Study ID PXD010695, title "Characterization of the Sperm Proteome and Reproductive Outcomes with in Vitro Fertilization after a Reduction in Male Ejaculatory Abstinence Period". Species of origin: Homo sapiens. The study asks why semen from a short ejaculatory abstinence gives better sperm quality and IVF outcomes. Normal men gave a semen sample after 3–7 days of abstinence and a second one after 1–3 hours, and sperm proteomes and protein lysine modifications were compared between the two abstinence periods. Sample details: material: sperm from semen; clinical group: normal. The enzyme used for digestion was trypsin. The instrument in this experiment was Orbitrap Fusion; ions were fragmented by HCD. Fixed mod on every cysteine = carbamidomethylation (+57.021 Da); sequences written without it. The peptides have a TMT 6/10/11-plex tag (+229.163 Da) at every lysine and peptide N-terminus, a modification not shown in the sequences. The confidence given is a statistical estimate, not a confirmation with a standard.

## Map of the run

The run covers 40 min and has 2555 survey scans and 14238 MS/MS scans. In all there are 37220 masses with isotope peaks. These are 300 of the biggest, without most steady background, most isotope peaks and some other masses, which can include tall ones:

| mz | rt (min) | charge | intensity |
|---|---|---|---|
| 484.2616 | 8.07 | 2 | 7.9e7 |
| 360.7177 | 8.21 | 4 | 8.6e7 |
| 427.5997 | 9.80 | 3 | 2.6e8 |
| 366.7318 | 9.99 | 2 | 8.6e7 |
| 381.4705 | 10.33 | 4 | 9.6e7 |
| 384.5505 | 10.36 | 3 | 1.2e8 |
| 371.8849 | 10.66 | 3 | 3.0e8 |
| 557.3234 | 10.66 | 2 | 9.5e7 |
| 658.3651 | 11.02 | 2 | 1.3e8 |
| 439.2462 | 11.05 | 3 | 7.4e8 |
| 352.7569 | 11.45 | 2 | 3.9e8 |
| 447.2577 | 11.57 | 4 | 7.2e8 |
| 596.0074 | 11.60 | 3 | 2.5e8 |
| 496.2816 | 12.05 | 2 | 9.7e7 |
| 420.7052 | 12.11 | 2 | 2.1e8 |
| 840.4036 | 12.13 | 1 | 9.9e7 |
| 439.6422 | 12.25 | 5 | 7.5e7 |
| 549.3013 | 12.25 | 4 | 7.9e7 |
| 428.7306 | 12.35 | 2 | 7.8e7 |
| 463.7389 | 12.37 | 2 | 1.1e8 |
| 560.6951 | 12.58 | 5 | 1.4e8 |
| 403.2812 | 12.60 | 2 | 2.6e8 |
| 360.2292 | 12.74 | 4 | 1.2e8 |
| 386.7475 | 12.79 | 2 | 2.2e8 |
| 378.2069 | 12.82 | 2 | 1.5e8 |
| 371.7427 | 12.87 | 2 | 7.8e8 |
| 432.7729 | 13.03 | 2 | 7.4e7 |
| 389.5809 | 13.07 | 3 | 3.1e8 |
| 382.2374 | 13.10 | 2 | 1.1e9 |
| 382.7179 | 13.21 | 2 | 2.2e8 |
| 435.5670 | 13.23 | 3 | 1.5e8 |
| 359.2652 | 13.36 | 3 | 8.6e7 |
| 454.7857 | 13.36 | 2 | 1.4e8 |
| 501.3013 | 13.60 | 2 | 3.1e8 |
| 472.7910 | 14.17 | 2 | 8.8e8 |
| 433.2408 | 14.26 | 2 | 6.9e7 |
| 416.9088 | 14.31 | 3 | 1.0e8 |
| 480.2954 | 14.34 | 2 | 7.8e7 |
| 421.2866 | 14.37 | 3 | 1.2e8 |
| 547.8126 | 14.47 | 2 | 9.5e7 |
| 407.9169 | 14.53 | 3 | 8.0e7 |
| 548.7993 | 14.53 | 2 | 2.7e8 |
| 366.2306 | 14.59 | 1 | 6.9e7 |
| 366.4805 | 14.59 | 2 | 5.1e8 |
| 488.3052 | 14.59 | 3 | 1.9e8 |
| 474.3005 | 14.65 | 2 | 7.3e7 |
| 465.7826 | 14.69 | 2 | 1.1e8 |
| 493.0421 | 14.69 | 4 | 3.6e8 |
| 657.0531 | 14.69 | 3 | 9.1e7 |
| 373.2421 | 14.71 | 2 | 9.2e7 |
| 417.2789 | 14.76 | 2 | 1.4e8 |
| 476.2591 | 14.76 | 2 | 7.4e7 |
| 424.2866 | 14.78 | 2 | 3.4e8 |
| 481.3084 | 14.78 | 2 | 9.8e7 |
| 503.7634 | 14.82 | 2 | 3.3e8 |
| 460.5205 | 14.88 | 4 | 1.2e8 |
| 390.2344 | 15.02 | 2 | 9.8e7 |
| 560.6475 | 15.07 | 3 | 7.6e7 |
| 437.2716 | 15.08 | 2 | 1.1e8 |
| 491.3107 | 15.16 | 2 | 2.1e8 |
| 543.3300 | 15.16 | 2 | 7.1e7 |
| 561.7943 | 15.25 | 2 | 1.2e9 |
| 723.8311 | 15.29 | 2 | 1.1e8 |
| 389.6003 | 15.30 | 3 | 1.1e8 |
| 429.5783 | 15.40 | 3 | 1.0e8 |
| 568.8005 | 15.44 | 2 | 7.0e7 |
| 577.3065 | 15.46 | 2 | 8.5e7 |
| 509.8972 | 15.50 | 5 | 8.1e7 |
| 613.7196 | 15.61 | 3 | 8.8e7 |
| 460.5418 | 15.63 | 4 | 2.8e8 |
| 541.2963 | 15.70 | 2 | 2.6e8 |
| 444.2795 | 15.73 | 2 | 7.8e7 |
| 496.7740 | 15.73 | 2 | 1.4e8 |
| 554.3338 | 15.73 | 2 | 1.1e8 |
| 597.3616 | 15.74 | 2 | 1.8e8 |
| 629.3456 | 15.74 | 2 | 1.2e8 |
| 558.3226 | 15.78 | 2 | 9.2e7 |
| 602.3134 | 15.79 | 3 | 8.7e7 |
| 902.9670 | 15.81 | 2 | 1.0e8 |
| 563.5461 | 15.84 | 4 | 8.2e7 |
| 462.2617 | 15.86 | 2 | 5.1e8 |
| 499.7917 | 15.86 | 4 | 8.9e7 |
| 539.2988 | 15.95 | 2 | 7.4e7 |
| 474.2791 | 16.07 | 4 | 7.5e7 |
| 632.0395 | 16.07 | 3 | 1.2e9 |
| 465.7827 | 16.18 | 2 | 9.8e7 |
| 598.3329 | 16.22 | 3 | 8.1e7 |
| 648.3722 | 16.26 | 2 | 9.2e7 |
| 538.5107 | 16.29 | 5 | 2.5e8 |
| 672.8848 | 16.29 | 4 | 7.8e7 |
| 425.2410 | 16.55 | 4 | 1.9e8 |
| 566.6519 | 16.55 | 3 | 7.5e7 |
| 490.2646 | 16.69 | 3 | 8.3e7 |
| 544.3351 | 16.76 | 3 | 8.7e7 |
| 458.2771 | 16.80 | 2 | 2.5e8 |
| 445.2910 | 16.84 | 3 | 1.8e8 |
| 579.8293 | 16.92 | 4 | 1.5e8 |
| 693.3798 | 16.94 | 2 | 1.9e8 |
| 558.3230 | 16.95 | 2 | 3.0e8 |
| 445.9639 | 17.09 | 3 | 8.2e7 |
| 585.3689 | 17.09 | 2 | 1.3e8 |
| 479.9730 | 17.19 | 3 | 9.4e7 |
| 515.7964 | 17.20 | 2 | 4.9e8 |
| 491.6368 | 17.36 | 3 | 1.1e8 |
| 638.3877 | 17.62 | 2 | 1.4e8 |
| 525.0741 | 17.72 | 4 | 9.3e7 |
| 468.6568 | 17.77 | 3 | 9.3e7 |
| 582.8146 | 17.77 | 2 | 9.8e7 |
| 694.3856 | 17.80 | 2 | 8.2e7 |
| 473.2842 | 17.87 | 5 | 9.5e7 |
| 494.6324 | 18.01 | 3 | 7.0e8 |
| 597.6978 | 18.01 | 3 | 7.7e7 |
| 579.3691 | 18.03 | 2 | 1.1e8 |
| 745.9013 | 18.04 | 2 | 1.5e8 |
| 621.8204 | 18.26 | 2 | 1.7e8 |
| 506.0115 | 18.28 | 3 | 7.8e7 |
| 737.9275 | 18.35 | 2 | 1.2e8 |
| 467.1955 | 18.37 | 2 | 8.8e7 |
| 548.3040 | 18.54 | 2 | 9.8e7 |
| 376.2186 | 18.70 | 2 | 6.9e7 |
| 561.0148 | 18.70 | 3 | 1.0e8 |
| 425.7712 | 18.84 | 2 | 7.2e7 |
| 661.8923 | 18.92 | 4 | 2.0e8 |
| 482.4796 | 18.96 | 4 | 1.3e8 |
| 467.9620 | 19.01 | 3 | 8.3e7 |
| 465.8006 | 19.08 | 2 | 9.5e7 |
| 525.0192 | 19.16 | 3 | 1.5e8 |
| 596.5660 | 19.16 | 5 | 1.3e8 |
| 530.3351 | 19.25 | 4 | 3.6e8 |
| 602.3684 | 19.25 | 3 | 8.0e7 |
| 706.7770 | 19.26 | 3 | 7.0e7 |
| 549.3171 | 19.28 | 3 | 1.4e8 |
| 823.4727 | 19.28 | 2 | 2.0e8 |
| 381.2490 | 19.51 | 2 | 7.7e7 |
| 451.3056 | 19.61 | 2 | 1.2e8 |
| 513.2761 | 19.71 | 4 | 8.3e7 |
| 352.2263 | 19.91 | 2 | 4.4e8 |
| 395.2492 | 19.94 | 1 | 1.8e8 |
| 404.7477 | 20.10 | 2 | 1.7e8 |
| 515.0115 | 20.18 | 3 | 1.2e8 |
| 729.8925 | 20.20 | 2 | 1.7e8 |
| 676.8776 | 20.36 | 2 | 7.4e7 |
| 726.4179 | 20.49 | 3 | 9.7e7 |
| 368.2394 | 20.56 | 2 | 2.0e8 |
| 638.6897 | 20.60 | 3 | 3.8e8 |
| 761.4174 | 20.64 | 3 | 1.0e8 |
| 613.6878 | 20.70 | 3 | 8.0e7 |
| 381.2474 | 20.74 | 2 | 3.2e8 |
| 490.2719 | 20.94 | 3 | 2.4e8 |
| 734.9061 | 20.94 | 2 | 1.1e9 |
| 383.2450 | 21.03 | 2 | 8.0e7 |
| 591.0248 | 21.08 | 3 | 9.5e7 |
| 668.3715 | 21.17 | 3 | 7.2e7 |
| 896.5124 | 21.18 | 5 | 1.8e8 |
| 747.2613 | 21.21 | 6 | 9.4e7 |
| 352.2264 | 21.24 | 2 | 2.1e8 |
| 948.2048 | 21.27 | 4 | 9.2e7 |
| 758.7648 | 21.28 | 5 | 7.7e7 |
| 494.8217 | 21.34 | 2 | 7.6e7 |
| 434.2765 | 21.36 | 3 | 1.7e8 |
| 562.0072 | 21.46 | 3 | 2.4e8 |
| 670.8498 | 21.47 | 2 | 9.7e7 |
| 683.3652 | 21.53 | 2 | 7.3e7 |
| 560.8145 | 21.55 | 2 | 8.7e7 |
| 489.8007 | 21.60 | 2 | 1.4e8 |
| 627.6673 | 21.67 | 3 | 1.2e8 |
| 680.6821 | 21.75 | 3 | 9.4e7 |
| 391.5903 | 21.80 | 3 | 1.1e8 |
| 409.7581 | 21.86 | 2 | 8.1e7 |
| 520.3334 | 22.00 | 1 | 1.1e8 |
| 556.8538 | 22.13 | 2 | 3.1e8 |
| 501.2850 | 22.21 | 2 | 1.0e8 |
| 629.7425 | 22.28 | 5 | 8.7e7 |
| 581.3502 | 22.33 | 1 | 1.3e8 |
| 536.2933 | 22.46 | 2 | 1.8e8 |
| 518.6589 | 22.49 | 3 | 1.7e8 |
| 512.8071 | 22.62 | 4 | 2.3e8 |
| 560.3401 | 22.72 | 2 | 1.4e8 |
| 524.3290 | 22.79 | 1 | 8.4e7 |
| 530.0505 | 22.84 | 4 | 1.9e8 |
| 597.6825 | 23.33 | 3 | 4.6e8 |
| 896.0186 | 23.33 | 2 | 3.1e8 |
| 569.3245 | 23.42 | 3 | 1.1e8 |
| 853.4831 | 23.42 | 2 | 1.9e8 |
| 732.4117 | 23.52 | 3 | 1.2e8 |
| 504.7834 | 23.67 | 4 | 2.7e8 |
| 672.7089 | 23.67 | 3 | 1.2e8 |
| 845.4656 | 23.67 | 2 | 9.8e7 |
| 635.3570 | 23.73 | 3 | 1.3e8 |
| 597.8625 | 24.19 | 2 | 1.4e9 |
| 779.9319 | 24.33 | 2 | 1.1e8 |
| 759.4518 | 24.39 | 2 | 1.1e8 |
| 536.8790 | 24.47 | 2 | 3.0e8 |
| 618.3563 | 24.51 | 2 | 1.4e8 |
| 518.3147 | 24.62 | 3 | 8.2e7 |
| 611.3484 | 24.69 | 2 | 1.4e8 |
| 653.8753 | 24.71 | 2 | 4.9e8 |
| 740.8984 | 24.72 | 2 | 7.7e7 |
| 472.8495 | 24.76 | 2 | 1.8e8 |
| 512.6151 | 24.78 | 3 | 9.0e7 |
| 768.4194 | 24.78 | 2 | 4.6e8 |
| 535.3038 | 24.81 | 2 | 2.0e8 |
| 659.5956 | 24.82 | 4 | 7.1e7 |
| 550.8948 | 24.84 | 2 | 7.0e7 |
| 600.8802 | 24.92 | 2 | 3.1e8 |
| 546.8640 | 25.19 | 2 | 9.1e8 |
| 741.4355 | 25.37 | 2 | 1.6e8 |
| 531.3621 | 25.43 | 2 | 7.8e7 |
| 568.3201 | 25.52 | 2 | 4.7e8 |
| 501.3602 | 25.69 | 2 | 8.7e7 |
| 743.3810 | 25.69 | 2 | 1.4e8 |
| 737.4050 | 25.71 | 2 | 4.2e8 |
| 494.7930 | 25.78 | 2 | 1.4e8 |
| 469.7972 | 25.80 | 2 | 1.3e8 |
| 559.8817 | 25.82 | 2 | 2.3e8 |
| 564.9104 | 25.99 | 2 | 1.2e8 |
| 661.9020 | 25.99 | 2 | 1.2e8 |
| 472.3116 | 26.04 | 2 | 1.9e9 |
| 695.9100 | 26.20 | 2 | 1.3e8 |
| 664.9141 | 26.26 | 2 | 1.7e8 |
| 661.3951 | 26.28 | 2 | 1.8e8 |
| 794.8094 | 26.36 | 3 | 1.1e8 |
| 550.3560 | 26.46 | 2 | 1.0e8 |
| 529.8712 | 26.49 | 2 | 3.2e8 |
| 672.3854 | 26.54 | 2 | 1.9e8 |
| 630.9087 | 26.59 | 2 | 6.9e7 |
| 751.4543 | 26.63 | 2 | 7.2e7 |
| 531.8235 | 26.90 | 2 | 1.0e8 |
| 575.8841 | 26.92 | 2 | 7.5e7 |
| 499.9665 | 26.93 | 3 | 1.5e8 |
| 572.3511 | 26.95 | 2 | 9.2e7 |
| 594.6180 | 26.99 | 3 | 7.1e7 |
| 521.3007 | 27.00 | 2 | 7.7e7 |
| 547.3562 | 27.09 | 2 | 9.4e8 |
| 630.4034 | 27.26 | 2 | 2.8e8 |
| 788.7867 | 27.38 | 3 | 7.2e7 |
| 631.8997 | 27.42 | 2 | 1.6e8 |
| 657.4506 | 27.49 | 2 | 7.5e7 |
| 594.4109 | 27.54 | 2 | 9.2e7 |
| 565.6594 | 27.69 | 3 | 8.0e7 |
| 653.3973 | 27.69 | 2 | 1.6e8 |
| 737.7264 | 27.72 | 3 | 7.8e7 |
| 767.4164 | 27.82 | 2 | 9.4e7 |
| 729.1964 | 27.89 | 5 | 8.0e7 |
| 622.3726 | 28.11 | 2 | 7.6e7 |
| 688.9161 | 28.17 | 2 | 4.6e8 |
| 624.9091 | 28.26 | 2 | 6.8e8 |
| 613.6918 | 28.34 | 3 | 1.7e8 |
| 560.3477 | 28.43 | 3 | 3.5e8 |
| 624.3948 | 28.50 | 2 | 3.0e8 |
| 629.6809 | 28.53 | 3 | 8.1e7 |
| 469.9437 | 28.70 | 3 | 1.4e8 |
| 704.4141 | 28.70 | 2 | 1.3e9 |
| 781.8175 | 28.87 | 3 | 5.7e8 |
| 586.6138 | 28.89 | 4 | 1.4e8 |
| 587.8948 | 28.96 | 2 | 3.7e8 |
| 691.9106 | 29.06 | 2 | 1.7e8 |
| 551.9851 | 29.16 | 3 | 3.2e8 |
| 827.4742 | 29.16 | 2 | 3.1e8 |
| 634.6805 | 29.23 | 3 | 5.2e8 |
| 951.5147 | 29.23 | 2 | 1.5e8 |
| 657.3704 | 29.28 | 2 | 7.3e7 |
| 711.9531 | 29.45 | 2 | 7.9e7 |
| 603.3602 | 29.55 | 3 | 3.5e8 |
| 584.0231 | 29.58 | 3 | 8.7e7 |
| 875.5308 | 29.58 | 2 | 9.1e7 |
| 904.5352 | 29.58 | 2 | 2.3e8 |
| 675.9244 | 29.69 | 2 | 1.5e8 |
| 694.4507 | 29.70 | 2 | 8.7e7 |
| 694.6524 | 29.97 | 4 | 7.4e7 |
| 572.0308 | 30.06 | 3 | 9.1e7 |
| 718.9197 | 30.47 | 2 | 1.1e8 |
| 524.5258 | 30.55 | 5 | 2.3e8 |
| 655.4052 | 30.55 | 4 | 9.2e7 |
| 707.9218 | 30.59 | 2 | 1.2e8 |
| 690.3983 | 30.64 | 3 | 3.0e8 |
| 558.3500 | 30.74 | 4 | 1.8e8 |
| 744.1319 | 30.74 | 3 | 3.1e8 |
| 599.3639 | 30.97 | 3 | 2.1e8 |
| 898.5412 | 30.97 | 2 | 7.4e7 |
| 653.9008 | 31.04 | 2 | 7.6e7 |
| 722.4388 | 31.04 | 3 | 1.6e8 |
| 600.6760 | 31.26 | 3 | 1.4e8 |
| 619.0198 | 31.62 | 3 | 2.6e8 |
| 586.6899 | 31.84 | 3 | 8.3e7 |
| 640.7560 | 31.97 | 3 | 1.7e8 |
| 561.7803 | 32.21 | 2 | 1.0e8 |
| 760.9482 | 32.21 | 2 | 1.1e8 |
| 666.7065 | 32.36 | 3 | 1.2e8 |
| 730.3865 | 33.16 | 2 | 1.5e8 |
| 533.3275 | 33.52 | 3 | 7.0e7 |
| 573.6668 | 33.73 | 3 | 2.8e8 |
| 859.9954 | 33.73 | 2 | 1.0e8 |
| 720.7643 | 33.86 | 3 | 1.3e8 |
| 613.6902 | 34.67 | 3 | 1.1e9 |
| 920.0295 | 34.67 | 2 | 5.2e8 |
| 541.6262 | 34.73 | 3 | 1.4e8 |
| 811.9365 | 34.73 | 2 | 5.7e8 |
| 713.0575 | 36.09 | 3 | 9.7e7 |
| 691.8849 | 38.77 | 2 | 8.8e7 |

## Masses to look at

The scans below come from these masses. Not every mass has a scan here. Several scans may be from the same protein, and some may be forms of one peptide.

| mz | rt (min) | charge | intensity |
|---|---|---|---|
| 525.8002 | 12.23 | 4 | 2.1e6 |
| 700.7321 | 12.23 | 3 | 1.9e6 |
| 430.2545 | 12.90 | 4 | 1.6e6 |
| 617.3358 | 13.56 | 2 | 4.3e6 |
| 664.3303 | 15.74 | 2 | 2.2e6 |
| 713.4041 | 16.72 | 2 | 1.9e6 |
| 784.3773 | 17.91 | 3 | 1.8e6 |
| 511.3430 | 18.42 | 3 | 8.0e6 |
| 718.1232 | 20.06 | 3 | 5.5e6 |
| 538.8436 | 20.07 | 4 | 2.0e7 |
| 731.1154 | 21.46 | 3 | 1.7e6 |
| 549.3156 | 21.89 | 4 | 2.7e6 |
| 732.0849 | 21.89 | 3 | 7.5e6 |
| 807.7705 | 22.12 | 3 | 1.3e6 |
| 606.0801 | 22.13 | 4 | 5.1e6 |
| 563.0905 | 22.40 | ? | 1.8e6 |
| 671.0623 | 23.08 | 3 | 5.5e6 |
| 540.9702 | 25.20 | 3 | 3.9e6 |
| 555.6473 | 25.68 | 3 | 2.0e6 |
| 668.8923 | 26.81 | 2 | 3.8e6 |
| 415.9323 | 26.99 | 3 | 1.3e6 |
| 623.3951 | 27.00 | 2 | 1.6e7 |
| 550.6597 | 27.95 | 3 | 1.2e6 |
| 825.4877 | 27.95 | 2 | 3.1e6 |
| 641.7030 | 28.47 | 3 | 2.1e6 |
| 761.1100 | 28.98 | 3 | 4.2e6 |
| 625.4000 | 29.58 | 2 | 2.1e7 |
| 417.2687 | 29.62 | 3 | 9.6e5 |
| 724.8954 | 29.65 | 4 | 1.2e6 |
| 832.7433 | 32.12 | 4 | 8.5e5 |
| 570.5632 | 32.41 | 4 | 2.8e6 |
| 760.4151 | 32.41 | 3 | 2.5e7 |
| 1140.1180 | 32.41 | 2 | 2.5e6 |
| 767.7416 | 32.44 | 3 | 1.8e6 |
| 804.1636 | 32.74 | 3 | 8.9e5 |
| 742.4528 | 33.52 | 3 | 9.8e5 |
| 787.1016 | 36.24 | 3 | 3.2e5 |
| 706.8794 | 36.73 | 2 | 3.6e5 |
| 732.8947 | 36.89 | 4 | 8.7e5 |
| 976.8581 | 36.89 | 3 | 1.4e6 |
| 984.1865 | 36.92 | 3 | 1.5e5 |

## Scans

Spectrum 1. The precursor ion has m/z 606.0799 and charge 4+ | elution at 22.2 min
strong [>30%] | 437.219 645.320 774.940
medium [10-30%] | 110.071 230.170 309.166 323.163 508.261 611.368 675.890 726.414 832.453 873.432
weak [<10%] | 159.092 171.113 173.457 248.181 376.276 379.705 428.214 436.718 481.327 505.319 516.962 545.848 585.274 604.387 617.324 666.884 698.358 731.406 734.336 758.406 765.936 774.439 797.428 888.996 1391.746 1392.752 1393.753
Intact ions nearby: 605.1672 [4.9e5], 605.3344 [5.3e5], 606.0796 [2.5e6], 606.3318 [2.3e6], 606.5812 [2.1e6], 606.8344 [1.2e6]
Ions assigned:
  376.276 y1 +K
  505.319 y2 +E
  604.387 y3 +V
  481.327 y4²⁺ +K
  545.848 y5²⁺ +E
  611.368 y6²⁺ +M
  675.890 y7²⁺ +E
  726.414 y8²⁺ +T
  774.940 y9²⁺ +P
  516.962 y9³⁺
  832.453 y10²⁺ +D
  888.996 y11²⁺ +L
  508.261 b2 +YD
  645.320 b3 +H
  323.163 b3²⁺
  758.406 b4 +L
  379.705 b4²⁺
  873.432 b5 +D
  437.219 b5²⁺
  666.884 y7-H2O²⁺
  765.936 y9-H2O²⁺
  428.214 b5-H2O²⁺
  617.324 a3
  110.071 imm H
  230.170 cleaved tag
Putative IDs:
* YDHLDPTEMEKVEK (0.99)

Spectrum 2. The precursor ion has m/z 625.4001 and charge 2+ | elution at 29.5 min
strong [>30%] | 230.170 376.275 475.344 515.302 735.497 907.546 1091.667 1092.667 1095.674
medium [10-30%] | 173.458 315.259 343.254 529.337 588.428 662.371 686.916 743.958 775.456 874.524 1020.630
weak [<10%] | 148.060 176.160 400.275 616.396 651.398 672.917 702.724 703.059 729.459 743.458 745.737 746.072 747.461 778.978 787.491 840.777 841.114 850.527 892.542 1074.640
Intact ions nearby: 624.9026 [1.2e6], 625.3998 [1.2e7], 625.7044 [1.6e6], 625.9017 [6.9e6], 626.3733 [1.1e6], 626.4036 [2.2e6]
Ions assigned:
  376.275 y1 +K
  475.344 y2 +V
  588.428 y3 +L
  735.497 y4 +F
  850.527 y5 +D
  907.546 y6 +G
  343.254 b1 +I
  400.275 b2 +G
  515.302 b3 +D
  662.371 b4 +F
  775.456 b5 +L
  874.524 b6 +V
  315.259 a1
  747.461 a5
  616.396 precursor-H2O²⁺
  230.170 cleaved tag
Putative IDs:
* IGDFLVK (0.99)

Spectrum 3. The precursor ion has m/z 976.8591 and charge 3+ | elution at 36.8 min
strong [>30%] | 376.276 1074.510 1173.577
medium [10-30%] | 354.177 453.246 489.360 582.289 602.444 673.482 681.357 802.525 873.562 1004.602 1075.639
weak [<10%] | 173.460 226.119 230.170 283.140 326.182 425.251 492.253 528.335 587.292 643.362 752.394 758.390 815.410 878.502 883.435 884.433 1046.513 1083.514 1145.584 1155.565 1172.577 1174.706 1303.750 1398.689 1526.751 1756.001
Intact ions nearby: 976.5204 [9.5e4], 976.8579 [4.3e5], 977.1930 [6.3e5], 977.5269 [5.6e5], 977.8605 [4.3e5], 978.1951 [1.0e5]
Ions assigned:
  376.276 y1 +K
  489.360 y2 +I
  602.444 y3 +L
  673.482 y4 +A
  802.525 y5 +E
  873.562 y6 +A
  1004.602 y7 +M
  1075.639 y8 +A
  1174.706 y9 +V
  1303.750 y10 +E
  1756.001 y16
  878.502 y16²⁺
  528.335 b3 +NAI
  643.362 b4 +D
  758.390 b5 +D
  815.410 b6 +G
  1074.510 b8 +CV
  1173.577 b9 +V
  1398.689 b12 +PGA
  1526.751 b14 +GA
  1155.565 b9-H2O
  1046.513 a8
  1145.584 a9
  226.119 internal PGA
  283.140 internal PGAG
  354.177 internal PGAGA
  453.246 internal PGAGAV
  230.170 cleaved tag
Putative IDs:
* NAIDDGCVVPGAGAVEVAMAEALIK (0.99)

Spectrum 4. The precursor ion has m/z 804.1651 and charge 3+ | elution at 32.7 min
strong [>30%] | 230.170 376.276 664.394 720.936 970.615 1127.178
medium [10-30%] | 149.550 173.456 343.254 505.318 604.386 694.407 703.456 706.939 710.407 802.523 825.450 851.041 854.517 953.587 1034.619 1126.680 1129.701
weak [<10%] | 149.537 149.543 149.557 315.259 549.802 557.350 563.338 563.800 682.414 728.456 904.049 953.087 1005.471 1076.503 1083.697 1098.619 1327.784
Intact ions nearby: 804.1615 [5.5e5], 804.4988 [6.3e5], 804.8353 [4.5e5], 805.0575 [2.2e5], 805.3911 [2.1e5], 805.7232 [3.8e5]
Ions assigned:
  376.276 y1 +K
  505.318 y2 +E
  604.386 y3 +V
  703.456 y4 +V
  802.523 y5 +V
  970.615 y7 +PA
  1083.697 y8 +I
  851.041 y11²⁺ +PYK
  953.087 y13²⁺ +GF
  1034.619 y14²⁺ +Y
  343.254 b1 +L
  563.338 b3 +YG
  710.407 b4 +F
  1327.784 b7 +PYK
  664.394 b7²⁺
  720.936 b8²⁺ +I
  854.517 b11²⁺ +PAV
  904.049 b12²⁺ +V
  953.587 b13²⁺ +V
  315.259 a1
  682.414 a4
  230.170 cleaved tag
Putative IDs:
* LYGFPYKIPAVVVEK (0.99)

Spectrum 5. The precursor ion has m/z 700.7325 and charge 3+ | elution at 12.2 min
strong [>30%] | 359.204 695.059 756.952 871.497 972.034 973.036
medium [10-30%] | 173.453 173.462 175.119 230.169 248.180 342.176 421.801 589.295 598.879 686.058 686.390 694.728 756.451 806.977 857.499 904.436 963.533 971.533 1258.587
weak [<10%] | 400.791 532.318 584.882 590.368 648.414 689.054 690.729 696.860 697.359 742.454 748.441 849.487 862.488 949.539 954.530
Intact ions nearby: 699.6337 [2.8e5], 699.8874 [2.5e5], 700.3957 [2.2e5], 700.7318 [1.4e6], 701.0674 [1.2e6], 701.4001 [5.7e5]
Ions assigned:
  175.119 y1 +R
  359.204 y3 +PS
  589.295 y5 +TE
  904.436 y8 +VSE
  1258.587 y11 +PQE
  421.801 b3²⁺ +KVR
  598.879 b6²⁺ +PQE
  648.414 b7²⁺ +V
  756.451 b9²⁺ +SE
  806.977 b10²⁺ +T
  871.497 b11²⁺ +E
  963.533 b13²⁺ +PS
  342.176 y3-NH3
  590.368 b6-NH3²⁺
  862.488 b11-H2O²⁺
  954.530 b13-H2O²⁺
  694.728 precursor-H2O³⁺
  695.059 precursor-NH3³⁺
  230.169 cleaved tag
  756.952 b9²⁺ iso1
Putative IDs:
* KVRPQEVSETEPSR (0.99)

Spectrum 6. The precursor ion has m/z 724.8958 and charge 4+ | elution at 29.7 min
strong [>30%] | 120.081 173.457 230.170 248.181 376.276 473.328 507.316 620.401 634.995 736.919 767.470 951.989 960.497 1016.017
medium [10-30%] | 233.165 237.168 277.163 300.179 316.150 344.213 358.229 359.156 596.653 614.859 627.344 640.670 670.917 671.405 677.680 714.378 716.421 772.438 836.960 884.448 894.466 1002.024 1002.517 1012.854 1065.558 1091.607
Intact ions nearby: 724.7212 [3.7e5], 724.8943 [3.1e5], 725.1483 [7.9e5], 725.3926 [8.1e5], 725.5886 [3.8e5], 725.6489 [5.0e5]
Ions assigned:
  376.276 y1 +K
  507.316 y2 +M
  620.401 y3 +L
  767.470 y4 +F
  614.859 b6²⁺
  671.405 b7²⁺ +I
  736.919 b8²⁺ +M
  772.438 b9²⁺ +A
  836.960 b10²⁺ +E
  894.466 b11²⁺ +D
  596.653 b11³⁺
  951.989 b12²⁺ +D
  634.995 b12³⁺
  1016.017 b13²⁺ +Q
  677.680 b13³⁺
  1065.558 b14²⁺ +V
  1091.607 y7-H2O
  120.081 imm F
  230.170 cleaved tag
Putative IDs:
* FVHEKEIMAEDDQVFLMK (0.99)

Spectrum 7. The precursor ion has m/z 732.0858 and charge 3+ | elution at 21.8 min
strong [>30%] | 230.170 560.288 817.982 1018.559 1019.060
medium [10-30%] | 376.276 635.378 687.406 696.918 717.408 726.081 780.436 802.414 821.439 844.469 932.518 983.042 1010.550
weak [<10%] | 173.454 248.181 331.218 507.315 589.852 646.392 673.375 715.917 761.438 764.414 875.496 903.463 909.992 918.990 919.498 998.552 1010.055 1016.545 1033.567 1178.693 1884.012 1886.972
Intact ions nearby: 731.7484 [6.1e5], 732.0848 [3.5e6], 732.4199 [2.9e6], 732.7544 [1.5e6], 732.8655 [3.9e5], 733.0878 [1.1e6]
Ions assigned:
  376.276 y1 +K
  507.315 y2 +M
  635.378 y3 +Q
  764.414 y4 +E
  821.439 y5 +G
  1178.693 y6 +K
  589.852 y6²⁺
  646.392 y7²⁺ +L
  696.918 y8²⁺ +T
  761.438 y9²⁺ +E
  817.982 y10²⁺ +I
  875.496 y11²⁺ +D
  932.518 y12²⁺ +N
  331.218 b1 +T
  560.288 b3 +ND
  673.375 b4 +I
  802.414 b5 +E
  903.463 b6 +T
  1016.545 b7 +L
  687.406 b8²⁺ +K
  715.917 b9²⁺ +G
  780.436 b10²⁺ +E
  844.469 b11²⁺ +Q
  909.992 b12²⁺ +M
  726.081 precursor-H2O³⁺
  230.170 cleaved tag
Putative IDs:
* TNDIETLKGEQMK (0.99)

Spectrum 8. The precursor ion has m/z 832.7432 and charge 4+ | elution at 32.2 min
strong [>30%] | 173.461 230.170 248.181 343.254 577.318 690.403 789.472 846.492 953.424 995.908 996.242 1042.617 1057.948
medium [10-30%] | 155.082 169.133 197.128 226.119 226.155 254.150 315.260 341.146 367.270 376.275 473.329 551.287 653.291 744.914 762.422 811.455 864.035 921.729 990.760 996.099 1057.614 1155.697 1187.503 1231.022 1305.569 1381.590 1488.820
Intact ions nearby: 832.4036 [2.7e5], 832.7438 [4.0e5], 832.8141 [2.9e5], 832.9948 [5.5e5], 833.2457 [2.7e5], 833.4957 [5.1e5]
Ions assigned:
  376.275 y1 +K
  367.270 y2²⁺ +K
  1488.820 y9
  744.914 y9²⁺
  995.908 y21³⁺
  343.254 b1 +I
  864.035 b12²⁺
  996.099 b15-NH3²⁺
  315.260 a1
  230.170 cleaved tag
  996.242 y21³⁺ iso1
Putative IDs:
* IPAVVVEKDAVFIPAGWDNDKK (0.60)

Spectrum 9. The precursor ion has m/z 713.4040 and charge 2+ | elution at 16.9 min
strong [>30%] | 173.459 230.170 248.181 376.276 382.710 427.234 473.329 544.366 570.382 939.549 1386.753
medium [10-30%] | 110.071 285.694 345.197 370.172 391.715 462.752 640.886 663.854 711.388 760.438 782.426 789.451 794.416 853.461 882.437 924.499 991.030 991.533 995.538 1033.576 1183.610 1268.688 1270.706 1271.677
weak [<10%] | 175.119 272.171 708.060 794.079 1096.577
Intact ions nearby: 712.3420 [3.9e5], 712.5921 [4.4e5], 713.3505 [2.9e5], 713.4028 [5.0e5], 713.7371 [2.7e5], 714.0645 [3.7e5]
Ions assigned:
  376.276 y1 +K
  544.366 y3 +PA
  760.438 y5 +SE
  1033.576 y8 +SSV
  882.437 b6
  230.170 cleaved tag
Putative IDs:
* YSSVSEPAK (0.90)

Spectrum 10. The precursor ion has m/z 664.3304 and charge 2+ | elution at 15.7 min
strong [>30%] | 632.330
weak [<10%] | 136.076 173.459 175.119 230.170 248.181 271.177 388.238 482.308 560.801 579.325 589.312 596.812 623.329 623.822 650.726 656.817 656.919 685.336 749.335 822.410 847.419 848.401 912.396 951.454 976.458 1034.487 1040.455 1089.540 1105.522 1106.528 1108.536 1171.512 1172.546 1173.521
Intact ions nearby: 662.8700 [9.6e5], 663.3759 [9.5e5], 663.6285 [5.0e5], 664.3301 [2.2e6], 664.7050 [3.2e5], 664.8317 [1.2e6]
Ions assigned:
  175.119 y1 +R
  579.325 y4 +YQL
  822.410 y6 +NE
  951.454 y7 +E
  749.335 b4
  912.396 b5 +Y
  1040.455 b6 +Q
  271.177 y2-NH3
  685.336 b4-CH4SO
  848.401 b5-CH4SO
  976.458 b6-CH4SO
  1089.540 b7-CH4SO
  632.330 precursor-CH4SO²⁺
  136.076 imm Y
  230.170 cleaved tag
Putative IDs:
* M[+15.9949]ENEYQLR (0.90)

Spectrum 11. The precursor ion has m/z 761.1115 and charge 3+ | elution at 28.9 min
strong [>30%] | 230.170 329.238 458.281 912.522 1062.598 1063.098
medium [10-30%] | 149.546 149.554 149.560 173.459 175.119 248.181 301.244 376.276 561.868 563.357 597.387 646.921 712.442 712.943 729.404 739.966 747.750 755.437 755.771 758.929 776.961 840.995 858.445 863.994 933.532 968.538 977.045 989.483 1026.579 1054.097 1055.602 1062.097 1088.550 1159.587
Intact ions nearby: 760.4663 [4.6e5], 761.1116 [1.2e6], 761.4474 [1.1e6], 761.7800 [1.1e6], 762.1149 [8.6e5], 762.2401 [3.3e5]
Ions assigned:
  175.119 y1 +R
  729.404 y6
  858.445 y7 +E
  989.483 y8 +M
  1088.550 y9 +V
  1159.587 y10 +A
  758.929 y11²⁺ +K
  863.994 y13²⁺ +PL
  912.522 y14²⁺ +P
  977.045 y15²⁺ +E
  329.238 b1 +V
  458.281 b2 +E
  561.868 b6²⁺
  597.387 b7²⁺ +A
  646.921 b8²⁺ +V
  712.442 b9²⁺ +M
  776.961 b10²⁺ +E
  840.995 b11²⁺ +Q
  933.532 b13²⁺ +AN
  1054.097 b15²⁺ +LQ
  968.538 y15-NH3²⁺
  301.244 a1
  755.437 precursor-NH3³⁺
  230.170 cleaved tag
  712.943 b9²⁺ iso1
  755.771 precursor-NH3³⁺ iso1
Putative IDs:
* VEPPLKAVMEQANLQR (0.99)

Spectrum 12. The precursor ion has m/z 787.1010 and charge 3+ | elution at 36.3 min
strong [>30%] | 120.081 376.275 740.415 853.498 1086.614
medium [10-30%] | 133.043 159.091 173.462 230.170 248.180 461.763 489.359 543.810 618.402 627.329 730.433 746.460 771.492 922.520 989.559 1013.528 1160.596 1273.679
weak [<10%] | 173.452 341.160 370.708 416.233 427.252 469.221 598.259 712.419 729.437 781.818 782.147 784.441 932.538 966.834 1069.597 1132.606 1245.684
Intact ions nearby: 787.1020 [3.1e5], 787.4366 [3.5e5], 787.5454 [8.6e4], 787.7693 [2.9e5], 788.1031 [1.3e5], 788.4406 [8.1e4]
Ions assigned:
  376.275 y1 +K
  489.359 y2 +I
  618.402 y3 +E
  746.460 y4 +Q
  932.538 y5 +W
  989.559 y6 +G
  1086.614 y7 +P
  543.810 y7²⁺
  416.233 b2 +GE
  627.329 b5 +PGG
  740.415 b6 +I
  853.498 b7 +L
  1013.528 b8 +C
  1160.596 b9 +F
  1273.679 b10 +L
  729.437 y4-NH3
  712.419 a6
  1132.606 a9
  1245.684 a10
  341.160 internal PGW
  469.221 internal PGWQ
  598.259 internal PGWQE
  120.081 imm F
  133.043 imm C(cam)
  159.091 imm W
  230.170 cleaved tag
Putative IDs:
* GEPGGILCFLPGWQEIK (0.99)

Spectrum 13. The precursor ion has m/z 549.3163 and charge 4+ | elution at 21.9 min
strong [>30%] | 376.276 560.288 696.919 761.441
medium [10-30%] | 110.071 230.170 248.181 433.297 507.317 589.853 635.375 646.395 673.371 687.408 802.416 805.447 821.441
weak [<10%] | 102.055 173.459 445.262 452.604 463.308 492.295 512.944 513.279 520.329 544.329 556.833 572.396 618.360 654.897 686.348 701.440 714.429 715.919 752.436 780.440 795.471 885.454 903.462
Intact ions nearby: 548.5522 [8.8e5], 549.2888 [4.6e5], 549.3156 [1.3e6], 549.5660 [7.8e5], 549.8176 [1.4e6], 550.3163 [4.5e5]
Same neutral mass as scan 7, at another charge and at about the same time. The peaks in common include scan 7's y1, y2, y3, y5, y6²⁺, y7²⁺, y8²⁺ and y9²⁺.
Ions assigned:
  376.276 y1 +K
  507.317 y2 +M
  635.375 y3 +Q
  821.441 y5 +GE
  589.853 y6²⁺ +K
  646.395 y7²⁺ +L
  696.919 y8²⁺ +T
  761.441 y9²⁺ +E
  445.262 b2 +TN
  560.288 b3 +D
  673.371 b4 +I
  802.416 b5 +E
  903.462 b6 +T
  687.408 b8²⁺ +LK
  715.919 b9²⁺ +G
  780.440 b10²⁺ +E
  752.436 y9-H2O²⁺
  885.454 b6-H2O
  544.329 internal KGE
  572.396 internal TLK
  701.440 internal ETLK
  102.055 imm E
  230.170 cleaved tag
Putative IDs:
* TNDIETLKGEQMK (0.99)

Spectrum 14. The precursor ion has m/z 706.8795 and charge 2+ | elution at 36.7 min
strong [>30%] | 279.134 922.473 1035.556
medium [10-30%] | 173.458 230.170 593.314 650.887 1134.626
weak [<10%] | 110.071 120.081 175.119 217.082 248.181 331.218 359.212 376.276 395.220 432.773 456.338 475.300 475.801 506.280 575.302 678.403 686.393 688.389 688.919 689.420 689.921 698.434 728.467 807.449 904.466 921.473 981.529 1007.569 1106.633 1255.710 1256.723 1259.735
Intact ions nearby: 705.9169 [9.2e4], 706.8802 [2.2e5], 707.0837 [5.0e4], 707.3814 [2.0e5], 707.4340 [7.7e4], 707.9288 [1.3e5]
Ions assigned:
  279.134 y2 +PY
  359.212 b1 +E
  506.280 b2 +F
  593.314 b3 +S
  807.449 b5 +IT
  922.473 b6 +D
  1035.556 b7 +L
  1134.626 b8 +V
  575.302 b3-H2O
  688.389 b4-H2O
  904.466 b6-H2O
  331.218 a1
  1106.633 a8
  217.082 internal TD
  120.081 imm F
  230.170 cleaved tag
Putative IDs:
* EFSITDLVPY (0.99)

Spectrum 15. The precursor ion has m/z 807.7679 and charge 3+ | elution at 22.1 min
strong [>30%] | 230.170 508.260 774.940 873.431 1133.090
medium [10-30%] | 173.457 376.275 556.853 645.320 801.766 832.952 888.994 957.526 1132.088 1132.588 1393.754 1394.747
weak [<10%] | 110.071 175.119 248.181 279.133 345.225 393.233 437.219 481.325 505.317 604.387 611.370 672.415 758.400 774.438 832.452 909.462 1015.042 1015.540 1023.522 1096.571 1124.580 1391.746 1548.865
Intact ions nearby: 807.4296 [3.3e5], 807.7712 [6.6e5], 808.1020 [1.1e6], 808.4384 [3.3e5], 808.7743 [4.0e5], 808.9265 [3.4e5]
The same neutral mass as scan 1, in a different charge state and at about the same time. The peaks in common include scan 1's y1, y2, y3, y4²⁺, y6²⁺, y9²⁺, y10²⁺ and y11²⁺.
Ions assigned:
  376.275 y1 +K
  505.317 y2 +E
  604.387 y3 +V
  481.325 y4²⁺ +K
  611.370 y6²⁺ +ME
  1548.865 y9 +PTE
  774.940 y9²⁺
  832.452 y10²⁺ +D
  888.994 y11²⁺ +L
  957.526 y12²⁺ +H
  1015.042 y13²⁺ +D
  393.233 b1 +Y
  508.260 b2 +D
  645.320 b3 +H
  758.400 b4 +L
  873.431 b5 +D
  437.219 b5²⁺
  909.462 b11²⁺
  1023.522 b13²⁺ +VE
  801.766 precursor-H2O³⁺
  110.071 imm H
  230.170 cleaved tag
  832.952 y10²⁺ iso1
  1015.540 y13²⁺ iso1
Putative IDs:
* YDHLDPTEMEKVEK (0.99)

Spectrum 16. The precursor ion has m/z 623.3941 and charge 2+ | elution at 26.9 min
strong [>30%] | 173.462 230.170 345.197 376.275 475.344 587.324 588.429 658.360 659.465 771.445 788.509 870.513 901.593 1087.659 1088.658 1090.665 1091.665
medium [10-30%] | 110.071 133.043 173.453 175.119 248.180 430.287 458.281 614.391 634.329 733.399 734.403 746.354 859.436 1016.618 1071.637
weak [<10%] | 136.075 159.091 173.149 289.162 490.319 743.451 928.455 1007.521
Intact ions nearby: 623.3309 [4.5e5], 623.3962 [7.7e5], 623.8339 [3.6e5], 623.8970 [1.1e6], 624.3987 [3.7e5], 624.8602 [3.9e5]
Ions assigned:
  376.275 y1 +K
  475.344 y2 +V
  588.429 y3 +L
  659.465 y4 +A
  788.509 y5 +E
  901.593 y6 +L
  345.197 b1 +D
  458.281 b2 +L
  587.324 b3 +E
  658.360 b4 +A
  771.445 b5 +L
  870.513 b6 +V
  430.287 a2
  743.451 a5
  614.391 precursor-H2O²⁺
  230.170 cleaved tag
Putative IDs:
* DLEALVK (0.99)

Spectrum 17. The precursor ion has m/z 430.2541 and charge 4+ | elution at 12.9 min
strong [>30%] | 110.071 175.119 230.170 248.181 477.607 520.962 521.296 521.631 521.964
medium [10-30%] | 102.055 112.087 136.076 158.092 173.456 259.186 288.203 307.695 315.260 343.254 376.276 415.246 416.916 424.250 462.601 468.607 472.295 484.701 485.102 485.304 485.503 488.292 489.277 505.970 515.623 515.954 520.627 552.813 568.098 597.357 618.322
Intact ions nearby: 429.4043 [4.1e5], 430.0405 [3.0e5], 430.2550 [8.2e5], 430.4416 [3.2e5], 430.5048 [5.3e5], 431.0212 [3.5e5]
Ions assigned:
  175.119 y1 +R
  288.203 y2 +L
  489.277 y4 +SN
  618.322 y5 +E
  488.292 y6²⁺ +K
  552.813 y7²⁺ +E
  343.254 b1 +L
  307.695 b3²⁺ +RD
  477.607 b8³⁺
  158.092 y1-NH3
  597.357 b3-NH3
  315.260 a1
  102.055 imm E
  112.087 imm R-NH3
  230.170 cleaved tag
Putative IDs:
* LRDEKESNLR (0.99)

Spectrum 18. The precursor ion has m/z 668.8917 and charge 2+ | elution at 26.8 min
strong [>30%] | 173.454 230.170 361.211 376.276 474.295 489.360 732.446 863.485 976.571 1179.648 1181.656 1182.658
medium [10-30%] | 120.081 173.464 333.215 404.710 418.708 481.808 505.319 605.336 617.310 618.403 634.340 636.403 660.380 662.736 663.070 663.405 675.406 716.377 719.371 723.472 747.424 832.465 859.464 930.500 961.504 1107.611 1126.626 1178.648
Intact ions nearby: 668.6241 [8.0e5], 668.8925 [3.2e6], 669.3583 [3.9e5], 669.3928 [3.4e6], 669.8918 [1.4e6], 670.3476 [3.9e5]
Ions assigned:
  376.276 y1 +K
  505.319 y2 +E
  618.403 y3 +I
  732.446 y4 +N
  863.485 y5 +M
  976.571 y6 +L
  361.211 b1 +M
  474.295 b2 +L
  605.336 b3 +M
  832.465 b5 +NI
  961.504 b6 +E
  333.215 a1
  660.380 precursor-NH3²⁺
  230.170 cleaved tag
Putative IDs:
* MLMNIEK (0.99)

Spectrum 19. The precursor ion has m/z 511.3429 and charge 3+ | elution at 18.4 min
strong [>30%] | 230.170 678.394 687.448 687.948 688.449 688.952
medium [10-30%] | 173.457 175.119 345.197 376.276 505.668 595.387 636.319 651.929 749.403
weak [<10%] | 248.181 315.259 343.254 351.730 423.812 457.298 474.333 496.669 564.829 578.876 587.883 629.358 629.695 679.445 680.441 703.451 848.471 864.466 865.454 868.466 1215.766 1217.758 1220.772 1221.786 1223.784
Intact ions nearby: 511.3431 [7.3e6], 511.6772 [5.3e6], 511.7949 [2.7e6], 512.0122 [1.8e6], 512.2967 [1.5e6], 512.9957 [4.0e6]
Ions assigned:
  376.276 y1 +K
  423.812 y3²⁺ +LK
  474.333 y4²⁺ +T
  595.387 y6²⁺ +NQ
  343.254 b1 +L
  457.298 b2 +N
  578.876 b6²⁺
  315.259 a1
  505.668 precursor-NH3³⁺
  230.170 cleaved tag
Putative IDs:
* LNQTLKK (0.90)

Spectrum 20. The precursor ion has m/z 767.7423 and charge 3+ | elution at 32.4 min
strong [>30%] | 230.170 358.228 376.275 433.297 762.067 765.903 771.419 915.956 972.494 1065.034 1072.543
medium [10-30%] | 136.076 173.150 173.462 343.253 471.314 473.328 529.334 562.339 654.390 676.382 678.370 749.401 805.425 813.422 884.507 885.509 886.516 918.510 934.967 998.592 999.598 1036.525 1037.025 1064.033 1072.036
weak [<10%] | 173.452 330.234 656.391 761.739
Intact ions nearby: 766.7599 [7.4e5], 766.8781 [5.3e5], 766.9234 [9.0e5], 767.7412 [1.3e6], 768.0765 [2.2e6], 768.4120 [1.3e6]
Ions assigned: no ion series assigned
Putative IDs: no confident match

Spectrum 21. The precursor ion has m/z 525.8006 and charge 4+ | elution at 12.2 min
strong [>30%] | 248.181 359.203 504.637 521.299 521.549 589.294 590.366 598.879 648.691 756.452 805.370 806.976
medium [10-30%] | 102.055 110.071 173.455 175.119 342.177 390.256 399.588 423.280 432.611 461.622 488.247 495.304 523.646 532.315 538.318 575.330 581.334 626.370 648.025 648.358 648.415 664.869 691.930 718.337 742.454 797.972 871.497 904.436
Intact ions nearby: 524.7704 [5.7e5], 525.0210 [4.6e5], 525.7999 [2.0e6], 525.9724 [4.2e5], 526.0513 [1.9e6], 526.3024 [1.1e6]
Same neutral mass as scan 5, at another charge and at about the same time. The peaks in common include scan 5's b7²⁺, b9²⁺, b10²⁺, b11²⁺, y1, y3, y5 and y8.
Ions assigned:
  175.119 y1 +R
  359.203 y3 +PS
  488.247 y4 +E
  589.294 y5 +T
  718.337 y6 +E
  805.370 y7 +S
  904.436 y8 +V
  598.879 b6²⁺
  399.588 b6³⁺
  648.415 b7²⁺ +V
  432.611 b7³⁺
  691.930 b8²⁺ +S
  461.622 b8³⁺
  756.452 b9²⁺ +E
  504.637 b9³⁺
  806.976 b10²⁺ +T
  538.318 b10³⁺
  871.497 b11²⁺ +E
  581.334 b11³⁺
  342.177 y3-NH3
  590.366 b6-NH3²⁺
  797.972 b10-H2O²⁺
  521.299 precursor-H2O⁴⁺
  521.549 precursor-NH3⁴⁺
  102.055 imm E
Putative IDs:
* KVRPQEVSETEPSR (0.99)

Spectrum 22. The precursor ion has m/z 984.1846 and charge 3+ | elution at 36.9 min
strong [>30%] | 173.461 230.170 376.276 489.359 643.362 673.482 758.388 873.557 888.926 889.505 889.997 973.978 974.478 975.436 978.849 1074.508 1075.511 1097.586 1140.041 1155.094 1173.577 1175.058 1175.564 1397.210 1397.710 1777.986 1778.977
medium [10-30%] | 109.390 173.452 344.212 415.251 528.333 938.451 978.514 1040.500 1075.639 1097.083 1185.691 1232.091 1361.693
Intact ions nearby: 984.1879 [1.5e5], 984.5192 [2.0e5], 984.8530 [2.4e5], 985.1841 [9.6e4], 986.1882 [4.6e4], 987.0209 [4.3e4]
Relative to scan 3, this peptide measures about 21.98 Da heavier. Recurring here: scan 3's b5, b8, b9, y1, y2, y4, y6 and y8. Shifted by that mass: that scan's y16 to 1777.986.
Ions assigned:
  376.276 y1 +K
  489.359 y2 +I
  673.482 y4 +AL
  873.557 y6 +AE
  1075.639 y8 +AM
  1777.986 y16
  1097.083 y20²⁺
  344.212 b1 +N
  415.251 b2 +A
  528.333 b3 +I
  643.362 b4 +D
  758.388 b5 +D
  975.436 b7 +GC
  1074.508 b8 +V
  1173.577 b9 +V
  978.514 precursor-NH3³⁺
  230.170 cleaved tag
  978.849 precursor-NH3³⁺ iso1
  1075.511 b8 iso1
  1778.977 y16 iso1
Putative IDs:
* NAIDDGCVVPGAGAVEVAMAEALIK, carrying a sodium ion in place of a proton (+21.982 Da) at an undetermined site (0.90)

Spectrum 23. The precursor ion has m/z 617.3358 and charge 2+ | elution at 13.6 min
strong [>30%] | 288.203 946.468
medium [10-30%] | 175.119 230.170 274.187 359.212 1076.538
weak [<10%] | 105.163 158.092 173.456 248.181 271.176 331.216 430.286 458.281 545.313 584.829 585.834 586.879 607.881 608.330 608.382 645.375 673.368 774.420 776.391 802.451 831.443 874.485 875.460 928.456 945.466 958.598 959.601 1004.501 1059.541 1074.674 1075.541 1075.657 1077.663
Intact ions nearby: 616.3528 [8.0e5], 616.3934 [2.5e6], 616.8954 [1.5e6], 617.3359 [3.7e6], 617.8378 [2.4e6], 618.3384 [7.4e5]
Ions assigned:
  175.119 y1 +R
  288.203 y2 +L
  776.391 y7
  875.460 y8 +V
  359.212 b1 +E
  458.281 b2 +V
  545.313 b3 +S
  673.368 b4 +Q
  774.420 b5 +T
  831.443 b6 +G
  946.468 b7 +D
  158.092 y1-NH3
  271.176 y2-NH3
  928.456 b7-H2O
  331.216 a1
  430.286 a2
  645.375 a4
  608.330 precursor-H2O²⁺
  230.170 cleaved tag
Putative IDs:
* EVSQTGDLR (0.99)

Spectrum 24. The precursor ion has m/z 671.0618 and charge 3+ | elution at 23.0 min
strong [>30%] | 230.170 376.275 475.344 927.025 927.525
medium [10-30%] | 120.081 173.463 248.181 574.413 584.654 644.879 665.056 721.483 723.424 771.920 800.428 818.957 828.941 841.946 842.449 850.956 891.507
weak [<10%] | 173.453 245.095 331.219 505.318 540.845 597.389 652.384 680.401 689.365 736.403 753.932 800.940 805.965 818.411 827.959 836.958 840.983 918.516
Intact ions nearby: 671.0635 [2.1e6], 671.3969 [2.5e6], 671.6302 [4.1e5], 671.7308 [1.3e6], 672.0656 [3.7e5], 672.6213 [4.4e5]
Ions assigned:
  376.275 y1 +K
  505.318 y2 +E
  652.384 y3 +F
  723.424 y4 +A
  540.845 y5²⁺ +K
  597.389 y6²⁺ +I
  840.983 y11²⁺
  331.219 b1 +T
  689.365 b5
  818.411 b6 +E
  644.879 b8²⁺ +IK
  680.401 b9²⁺ +A
  753.932 b10²⁺ +F
  665.056 precursor-H2O³⁺
  120.081 imm F
  230.170 cleaved tag
Putative IDs:
* TASAEEIKAFEK (0.99)

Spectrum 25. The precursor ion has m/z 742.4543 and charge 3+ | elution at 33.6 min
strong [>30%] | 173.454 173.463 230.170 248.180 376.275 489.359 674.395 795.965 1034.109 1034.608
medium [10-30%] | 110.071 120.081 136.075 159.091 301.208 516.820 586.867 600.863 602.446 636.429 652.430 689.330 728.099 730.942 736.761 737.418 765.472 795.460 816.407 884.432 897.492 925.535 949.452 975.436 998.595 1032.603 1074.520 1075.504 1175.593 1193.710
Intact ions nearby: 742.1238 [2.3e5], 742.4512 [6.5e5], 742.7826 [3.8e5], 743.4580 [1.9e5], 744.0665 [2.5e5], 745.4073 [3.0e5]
Ions assigned:
  376.275 y1 +K
  489.359 y2 +L
  636.429 y3 +F
  765.472 y4 +E
  1193.710 y8
  301.208 b1 +A
  516.820 b5²⁺
  600.863 b7²⁺ +PA
  674.395 b8²⁺ +F
  730.942 b9²⁺ +L
  795.460 b10²⁺ +E
  925.535 b12²⁺ +FL
  120.081 imm F
  230.170 cleaved tag
  795.965 b10²⁺ iso1
Putative IDs:
* ACLTKPAFLEFLK (0.90)

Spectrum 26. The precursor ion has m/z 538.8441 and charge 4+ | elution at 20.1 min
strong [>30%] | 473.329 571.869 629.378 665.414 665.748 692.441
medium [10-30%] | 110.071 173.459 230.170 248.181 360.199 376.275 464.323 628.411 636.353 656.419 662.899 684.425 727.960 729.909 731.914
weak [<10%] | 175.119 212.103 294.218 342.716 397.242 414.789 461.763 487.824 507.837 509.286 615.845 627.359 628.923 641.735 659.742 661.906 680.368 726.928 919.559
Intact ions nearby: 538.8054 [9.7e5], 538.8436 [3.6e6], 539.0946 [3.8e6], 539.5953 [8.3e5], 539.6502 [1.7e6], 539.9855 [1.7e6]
Ions assigned:
  376.275 y1 +K
  662.899 y7²⁺
  726.928 y8²⁺ +Q
  294.218 b1²⁺ +K
  414.789 b3²⁺ +IQ
  230.170 cleaved tag
Putative IDs:
* KIQGIEEYKK (0.90)

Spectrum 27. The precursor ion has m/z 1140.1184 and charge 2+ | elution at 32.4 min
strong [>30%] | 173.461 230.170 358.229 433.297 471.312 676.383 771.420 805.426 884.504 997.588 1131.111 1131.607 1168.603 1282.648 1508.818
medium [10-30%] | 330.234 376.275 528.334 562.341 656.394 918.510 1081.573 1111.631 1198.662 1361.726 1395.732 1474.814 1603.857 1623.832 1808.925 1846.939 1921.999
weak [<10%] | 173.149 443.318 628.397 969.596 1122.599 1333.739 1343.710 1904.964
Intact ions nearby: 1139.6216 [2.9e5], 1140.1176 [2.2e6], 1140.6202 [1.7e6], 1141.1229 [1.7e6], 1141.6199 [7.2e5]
Ions assigned:
  376.275 y1 +K
  433.297 y2 +G
  562.341 y3 +E
  676.383 y4 +N
  805.426 y5 +E
  918.510 y6 +I
  1081.573 y7 +Y
  1168.603 y8 +S
  1282.648 y9 +N
  1395.732 y10 +L
  1508.818 y11 +L
  1623.832 y12 +D
  1808.925 y14 +GQ
  1921.999 y15 +L
  358.229 b1 +Q
  471.312 b2 +L
  528.334 b3 +G
  656.394 b4 +Q
  771.420 b5 +D
  884.504 b6 +L
  997.588 b7 +L
  1111.631 b8 +N
  1198.662 b9 +S
  1361.726 b10 +Y
  1474.814 b11 +I
  1603.857 b12 +E
  1846.939 b14 +NE
  1343.710 b10-H2O
  330.234 a1
  443.318 a2
  628.397 a4
  969.596 a7
  1333.739 a10
  1131.111 precursor-H2O²⁺
  1131.607 precursor-NH3²⁺
  230.170 cleaved tag
Putative IDs:
* QLGQDLLNSYIENEGK (0.99)

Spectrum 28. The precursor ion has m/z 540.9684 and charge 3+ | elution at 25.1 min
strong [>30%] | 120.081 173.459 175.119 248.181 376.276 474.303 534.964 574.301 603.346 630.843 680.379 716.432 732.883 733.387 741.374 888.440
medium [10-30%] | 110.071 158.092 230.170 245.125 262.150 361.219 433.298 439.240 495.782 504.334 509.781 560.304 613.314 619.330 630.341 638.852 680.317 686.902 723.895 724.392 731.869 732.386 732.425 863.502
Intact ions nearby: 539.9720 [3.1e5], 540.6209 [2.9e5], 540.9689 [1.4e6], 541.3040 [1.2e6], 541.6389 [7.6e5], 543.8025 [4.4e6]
Ions assigned:
  175.119 y1 +R
  262.150 y2 +S
  361.219 y3 +V
  474.303 y4 +L
  603.346 y5 +E
  716.432 y6 +L
  863.502 y7 +F
  638.852 y10²⁺ +REQ
  630.341 b3 +DRE
  509.781 b6²⁺ +QFL
  574.301 b7²⁺ +E
  630.843 b8²⁺ +L
  680.379 b9²⁺ +V
  723.895 b10²⁺ +S
  158.092 y1-NH3
  245.125 y2-NH3
  613.314 b3-NH3
  741.374 b4-NH3
  888.440 b5-NH3
  534.964 precursor-H2O³⁺
  120.081 imm F
  230.170 cleaved tag
  724.392 b10²⁺ iso1
Putative IDs:
* DREQFLELVSR (0.99)

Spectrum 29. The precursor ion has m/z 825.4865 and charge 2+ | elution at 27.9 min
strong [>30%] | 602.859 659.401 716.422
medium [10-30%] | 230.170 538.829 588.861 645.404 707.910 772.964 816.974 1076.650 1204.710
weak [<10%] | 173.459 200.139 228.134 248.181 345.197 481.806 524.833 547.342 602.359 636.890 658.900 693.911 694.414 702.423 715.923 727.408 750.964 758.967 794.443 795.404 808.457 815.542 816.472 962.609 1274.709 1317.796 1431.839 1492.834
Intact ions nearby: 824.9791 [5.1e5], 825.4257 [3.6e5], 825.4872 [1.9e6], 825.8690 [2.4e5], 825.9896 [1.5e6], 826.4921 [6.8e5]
Ions assigned:
  345.197 b1 +D
  815.542 b3 +KL
  962.609 b4 +F
  1076.650 b5 +N
  538.829 b5²⁺
  1204.710 b6 +Q
  602.859 b6²⁺
  1317.796 b7 +I
  659.401 b7²⁺
  1431.839 b8 +N
  716.422 b8²⁺
  772.964 b9²⁺ +I
  707.910 b8-NH3²⁺
  816.974 precursor-NH3²⁺
  200.139 internal IN-CO
  228.134 internal IN
  230.170 cleaved tag
Putative IDs:
* DKLFNQINIS (0.99)

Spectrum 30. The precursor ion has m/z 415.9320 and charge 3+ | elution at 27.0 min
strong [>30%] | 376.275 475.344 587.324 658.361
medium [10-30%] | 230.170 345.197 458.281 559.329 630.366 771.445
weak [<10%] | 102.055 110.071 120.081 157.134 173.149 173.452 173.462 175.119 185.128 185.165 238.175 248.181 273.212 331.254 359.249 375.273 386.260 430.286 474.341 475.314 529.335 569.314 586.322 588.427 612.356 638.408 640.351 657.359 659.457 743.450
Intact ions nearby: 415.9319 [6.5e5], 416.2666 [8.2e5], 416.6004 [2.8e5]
The same neutral mass as scan 16, at another charge and at about the same time. The peaks in common include scan 16's b1, b2, b3, b4, b5, y1, y2 and y3.
Ions assigned:
  376.275 y1 +K
  475.344 y2 +V
  238.175 y2²⁺
  588.427 y3 +L
  345.197 b1 +D
  458.281 b2 +L
  587.324 b3 +E
  658.361 b4 +A
  771.445 b5 +L
  359.249 y1-NH3
  569.314 b3-H2O
  640.351 b4-H2O
  430.286 a2
  559.329 a3
  630.366 a4
  743.450 a5
  157.134 internal AL-CO
  185.128 internal AL
  102.055 imm E
  230.170 cleaved tag
Putative IDs:
* DLEALVK (0.98)

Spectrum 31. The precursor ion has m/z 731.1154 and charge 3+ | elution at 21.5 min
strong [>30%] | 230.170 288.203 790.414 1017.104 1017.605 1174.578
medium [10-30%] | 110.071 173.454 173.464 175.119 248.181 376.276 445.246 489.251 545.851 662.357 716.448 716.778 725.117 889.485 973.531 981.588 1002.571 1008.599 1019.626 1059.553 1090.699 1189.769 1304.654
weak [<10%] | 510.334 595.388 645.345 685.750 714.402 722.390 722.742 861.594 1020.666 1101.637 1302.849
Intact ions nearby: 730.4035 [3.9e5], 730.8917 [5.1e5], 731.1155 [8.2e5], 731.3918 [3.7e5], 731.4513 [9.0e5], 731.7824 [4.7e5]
Ions assigned:
  376.276 y1 +K
  861.594 y3 +QK
  510.334 y5²⁺ +SA
  1090.699 y6 +A
  545.851 y6²⁺
  1189.769 y7 +V
  595.388 y7²⁺
  1302.849 y8 +L
  662.357 b4
  790.414 b5 +Q
  889.485 b6 +V
  1002.571 b7 +L
  1101.637 b8 +V
  725.117 precursor-H2O³⁺
  230.170 cleaved tag
Putative IDs:
* TTETQVLVASAQKK (0.99)
Likely co-fragmented peptide: SGDGVVTVDDLR (2+), giving y1 175.119, y2 288.203, b3 489.251, b5 645.345, y9 973.531, b9 1059.553, b10 1174.578

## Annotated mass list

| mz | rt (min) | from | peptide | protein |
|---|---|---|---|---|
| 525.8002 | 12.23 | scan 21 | KVRPQEVSETEPSR | CFAP57 |
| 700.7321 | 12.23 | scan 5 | KVRPQEVSETEPSR | CFAP57 |
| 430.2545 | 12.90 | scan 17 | LRDEKESNLR | CFAP57 |
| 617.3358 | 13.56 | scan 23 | EVSQTGDLR | AASS |
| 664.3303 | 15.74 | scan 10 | M[+15.9949]ENEYQLR | CFAP57 |
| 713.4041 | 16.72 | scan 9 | YSSVSEPAK | PLAA |
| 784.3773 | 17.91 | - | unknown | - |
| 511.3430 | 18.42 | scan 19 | LNQTLKK | HSPA4L |
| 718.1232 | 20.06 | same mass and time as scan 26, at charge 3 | KIQGIEEYKK | DYNC1LI1 |
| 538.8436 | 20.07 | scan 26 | KIQGIEEYKK | DYNC1LI1 |
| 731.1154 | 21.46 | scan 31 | TTETQVLVASAQKK | HARS1 |
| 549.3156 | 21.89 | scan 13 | TNDIETLKGEQMK | CFAP57 |
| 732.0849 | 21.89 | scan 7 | TNDIETLKGEQMK | CFAP57 |
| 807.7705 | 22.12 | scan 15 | YDHLDPTEMEKVEK | HSPA4L |
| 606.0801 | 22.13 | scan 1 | YDHLDPTEMEKVEK | HSPA4L |
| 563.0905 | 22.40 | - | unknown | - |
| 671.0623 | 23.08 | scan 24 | TASAEEIKAFEK | PLAA |
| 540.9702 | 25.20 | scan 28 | DREQFLELVSR | QRICH2 |
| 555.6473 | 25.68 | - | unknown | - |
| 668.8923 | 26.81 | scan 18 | MLMNIEK | QRICH2 |
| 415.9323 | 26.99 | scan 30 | DLEALVK | CFAP57 |
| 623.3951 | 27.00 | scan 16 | DLEALVK | CFAP57 |
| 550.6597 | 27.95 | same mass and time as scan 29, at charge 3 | DKLFNQINIS | COPS5 |
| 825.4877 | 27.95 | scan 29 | DKLFNQINIS | COPS5 |
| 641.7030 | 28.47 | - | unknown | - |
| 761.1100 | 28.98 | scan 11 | VEPPLKAVMEQANLQR | HSPA4L |
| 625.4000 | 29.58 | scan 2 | IGDFLVK | HARS1 |
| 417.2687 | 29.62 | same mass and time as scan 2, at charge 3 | IGDFLVK | HARS1 |
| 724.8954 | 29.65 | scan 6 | FVHEKEIMAEDDQVFLMK | DYNC1LI1 |
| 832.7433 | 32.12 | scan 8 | IPAVVVEKDAVFIPAGWDNDKK (uncertain) | DYNC1LI1, if the peptide is right |
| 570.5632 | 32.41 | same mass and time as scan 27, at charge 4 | QLGQDLLNSYIENEGK | HSPA4L |
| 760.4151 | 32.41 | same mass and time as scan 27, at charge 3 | QLGQDLLNSYIENEGK | HSPA4L |
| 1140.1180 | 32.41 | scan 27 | QLGQDLLNSYIENEGK | HSPA4L |
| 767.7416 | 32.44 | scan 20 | unknown | - |
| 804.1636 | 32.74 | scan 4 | LYGFPYKIPAVVVEK | DYNC1LI1 |
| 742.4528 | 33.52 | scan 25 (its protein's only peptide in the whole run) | ACLTKPAFLEFLK | ARHGEF10L (rests on one peptide) |
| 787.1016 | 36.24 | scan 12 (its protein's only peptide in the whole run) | GEPGGILCFLPGWQEIK | DHX30 (rests on one peptide) |
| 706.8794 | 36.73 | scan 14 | EFSITDLVPY | HSPA4L |
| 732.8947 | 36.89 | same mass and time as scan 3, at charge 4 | NAIDDGCVVPGAGAVEVAMAEALIK | CCT6A |
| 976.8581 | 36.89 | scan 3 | NAIDDGCVVPGAGAVEVAMAEALIK | CCT6A |
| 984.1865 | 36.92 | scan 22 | NAIDDGCVVPGAGAVEVAMAEALIK with a sodium ion in place of a proton (+21.982 Da) (unlocalised) | CCT6A |

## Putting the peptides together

- Scans 1, 11, 14, 15, 19 and 27: 5 peptides of Heat shock 70 kDa protein 4L (HSPA4L, O95757). These scans cover residues 317-332, 391-400, 568-574, 591-606 and 726-739 of its 839 residues.
- Scans 2 and 31: 2 peptides of Histidine--tRNA ligase, cytoplasmic (HARS1, P12081). These scans cover residues 204-210 and 406-419 of its 509 residues.
- Scans 4, 6 and 26: 3 peptides of Cytoplasmic dynein 1 light intermediate chain 1 (DYNC1LI1, Q9Y6G9). These scans cover residues 86-95, 304-318 and 361-378 of its 523 residues. Scan 8 may belong here too.
- Scans 5, 7, 10, 13, 16, 17, 21 and 30: 5 peptides of Cilia- and flagella-associated protein 57 (CFAP57, Q96MR6). These scans cover residues 713-720, 882-891, 914-926, 1045-1051 and 1170-1183 of its 1250 residues.
- Scans 9 and 24: 2 peptides of Phospholipase A-2-activating protein (PLAA, Q9Y263). These scans cover residues 304-315 and 775-783 of its 795 residues.
- Scans 18 and 28: 2 peptides of Glutamine-rich protein 2 (QRICH2, Q9H0J4). These scans cover residues 27-37 and 1502-1508 of its 1663 residues.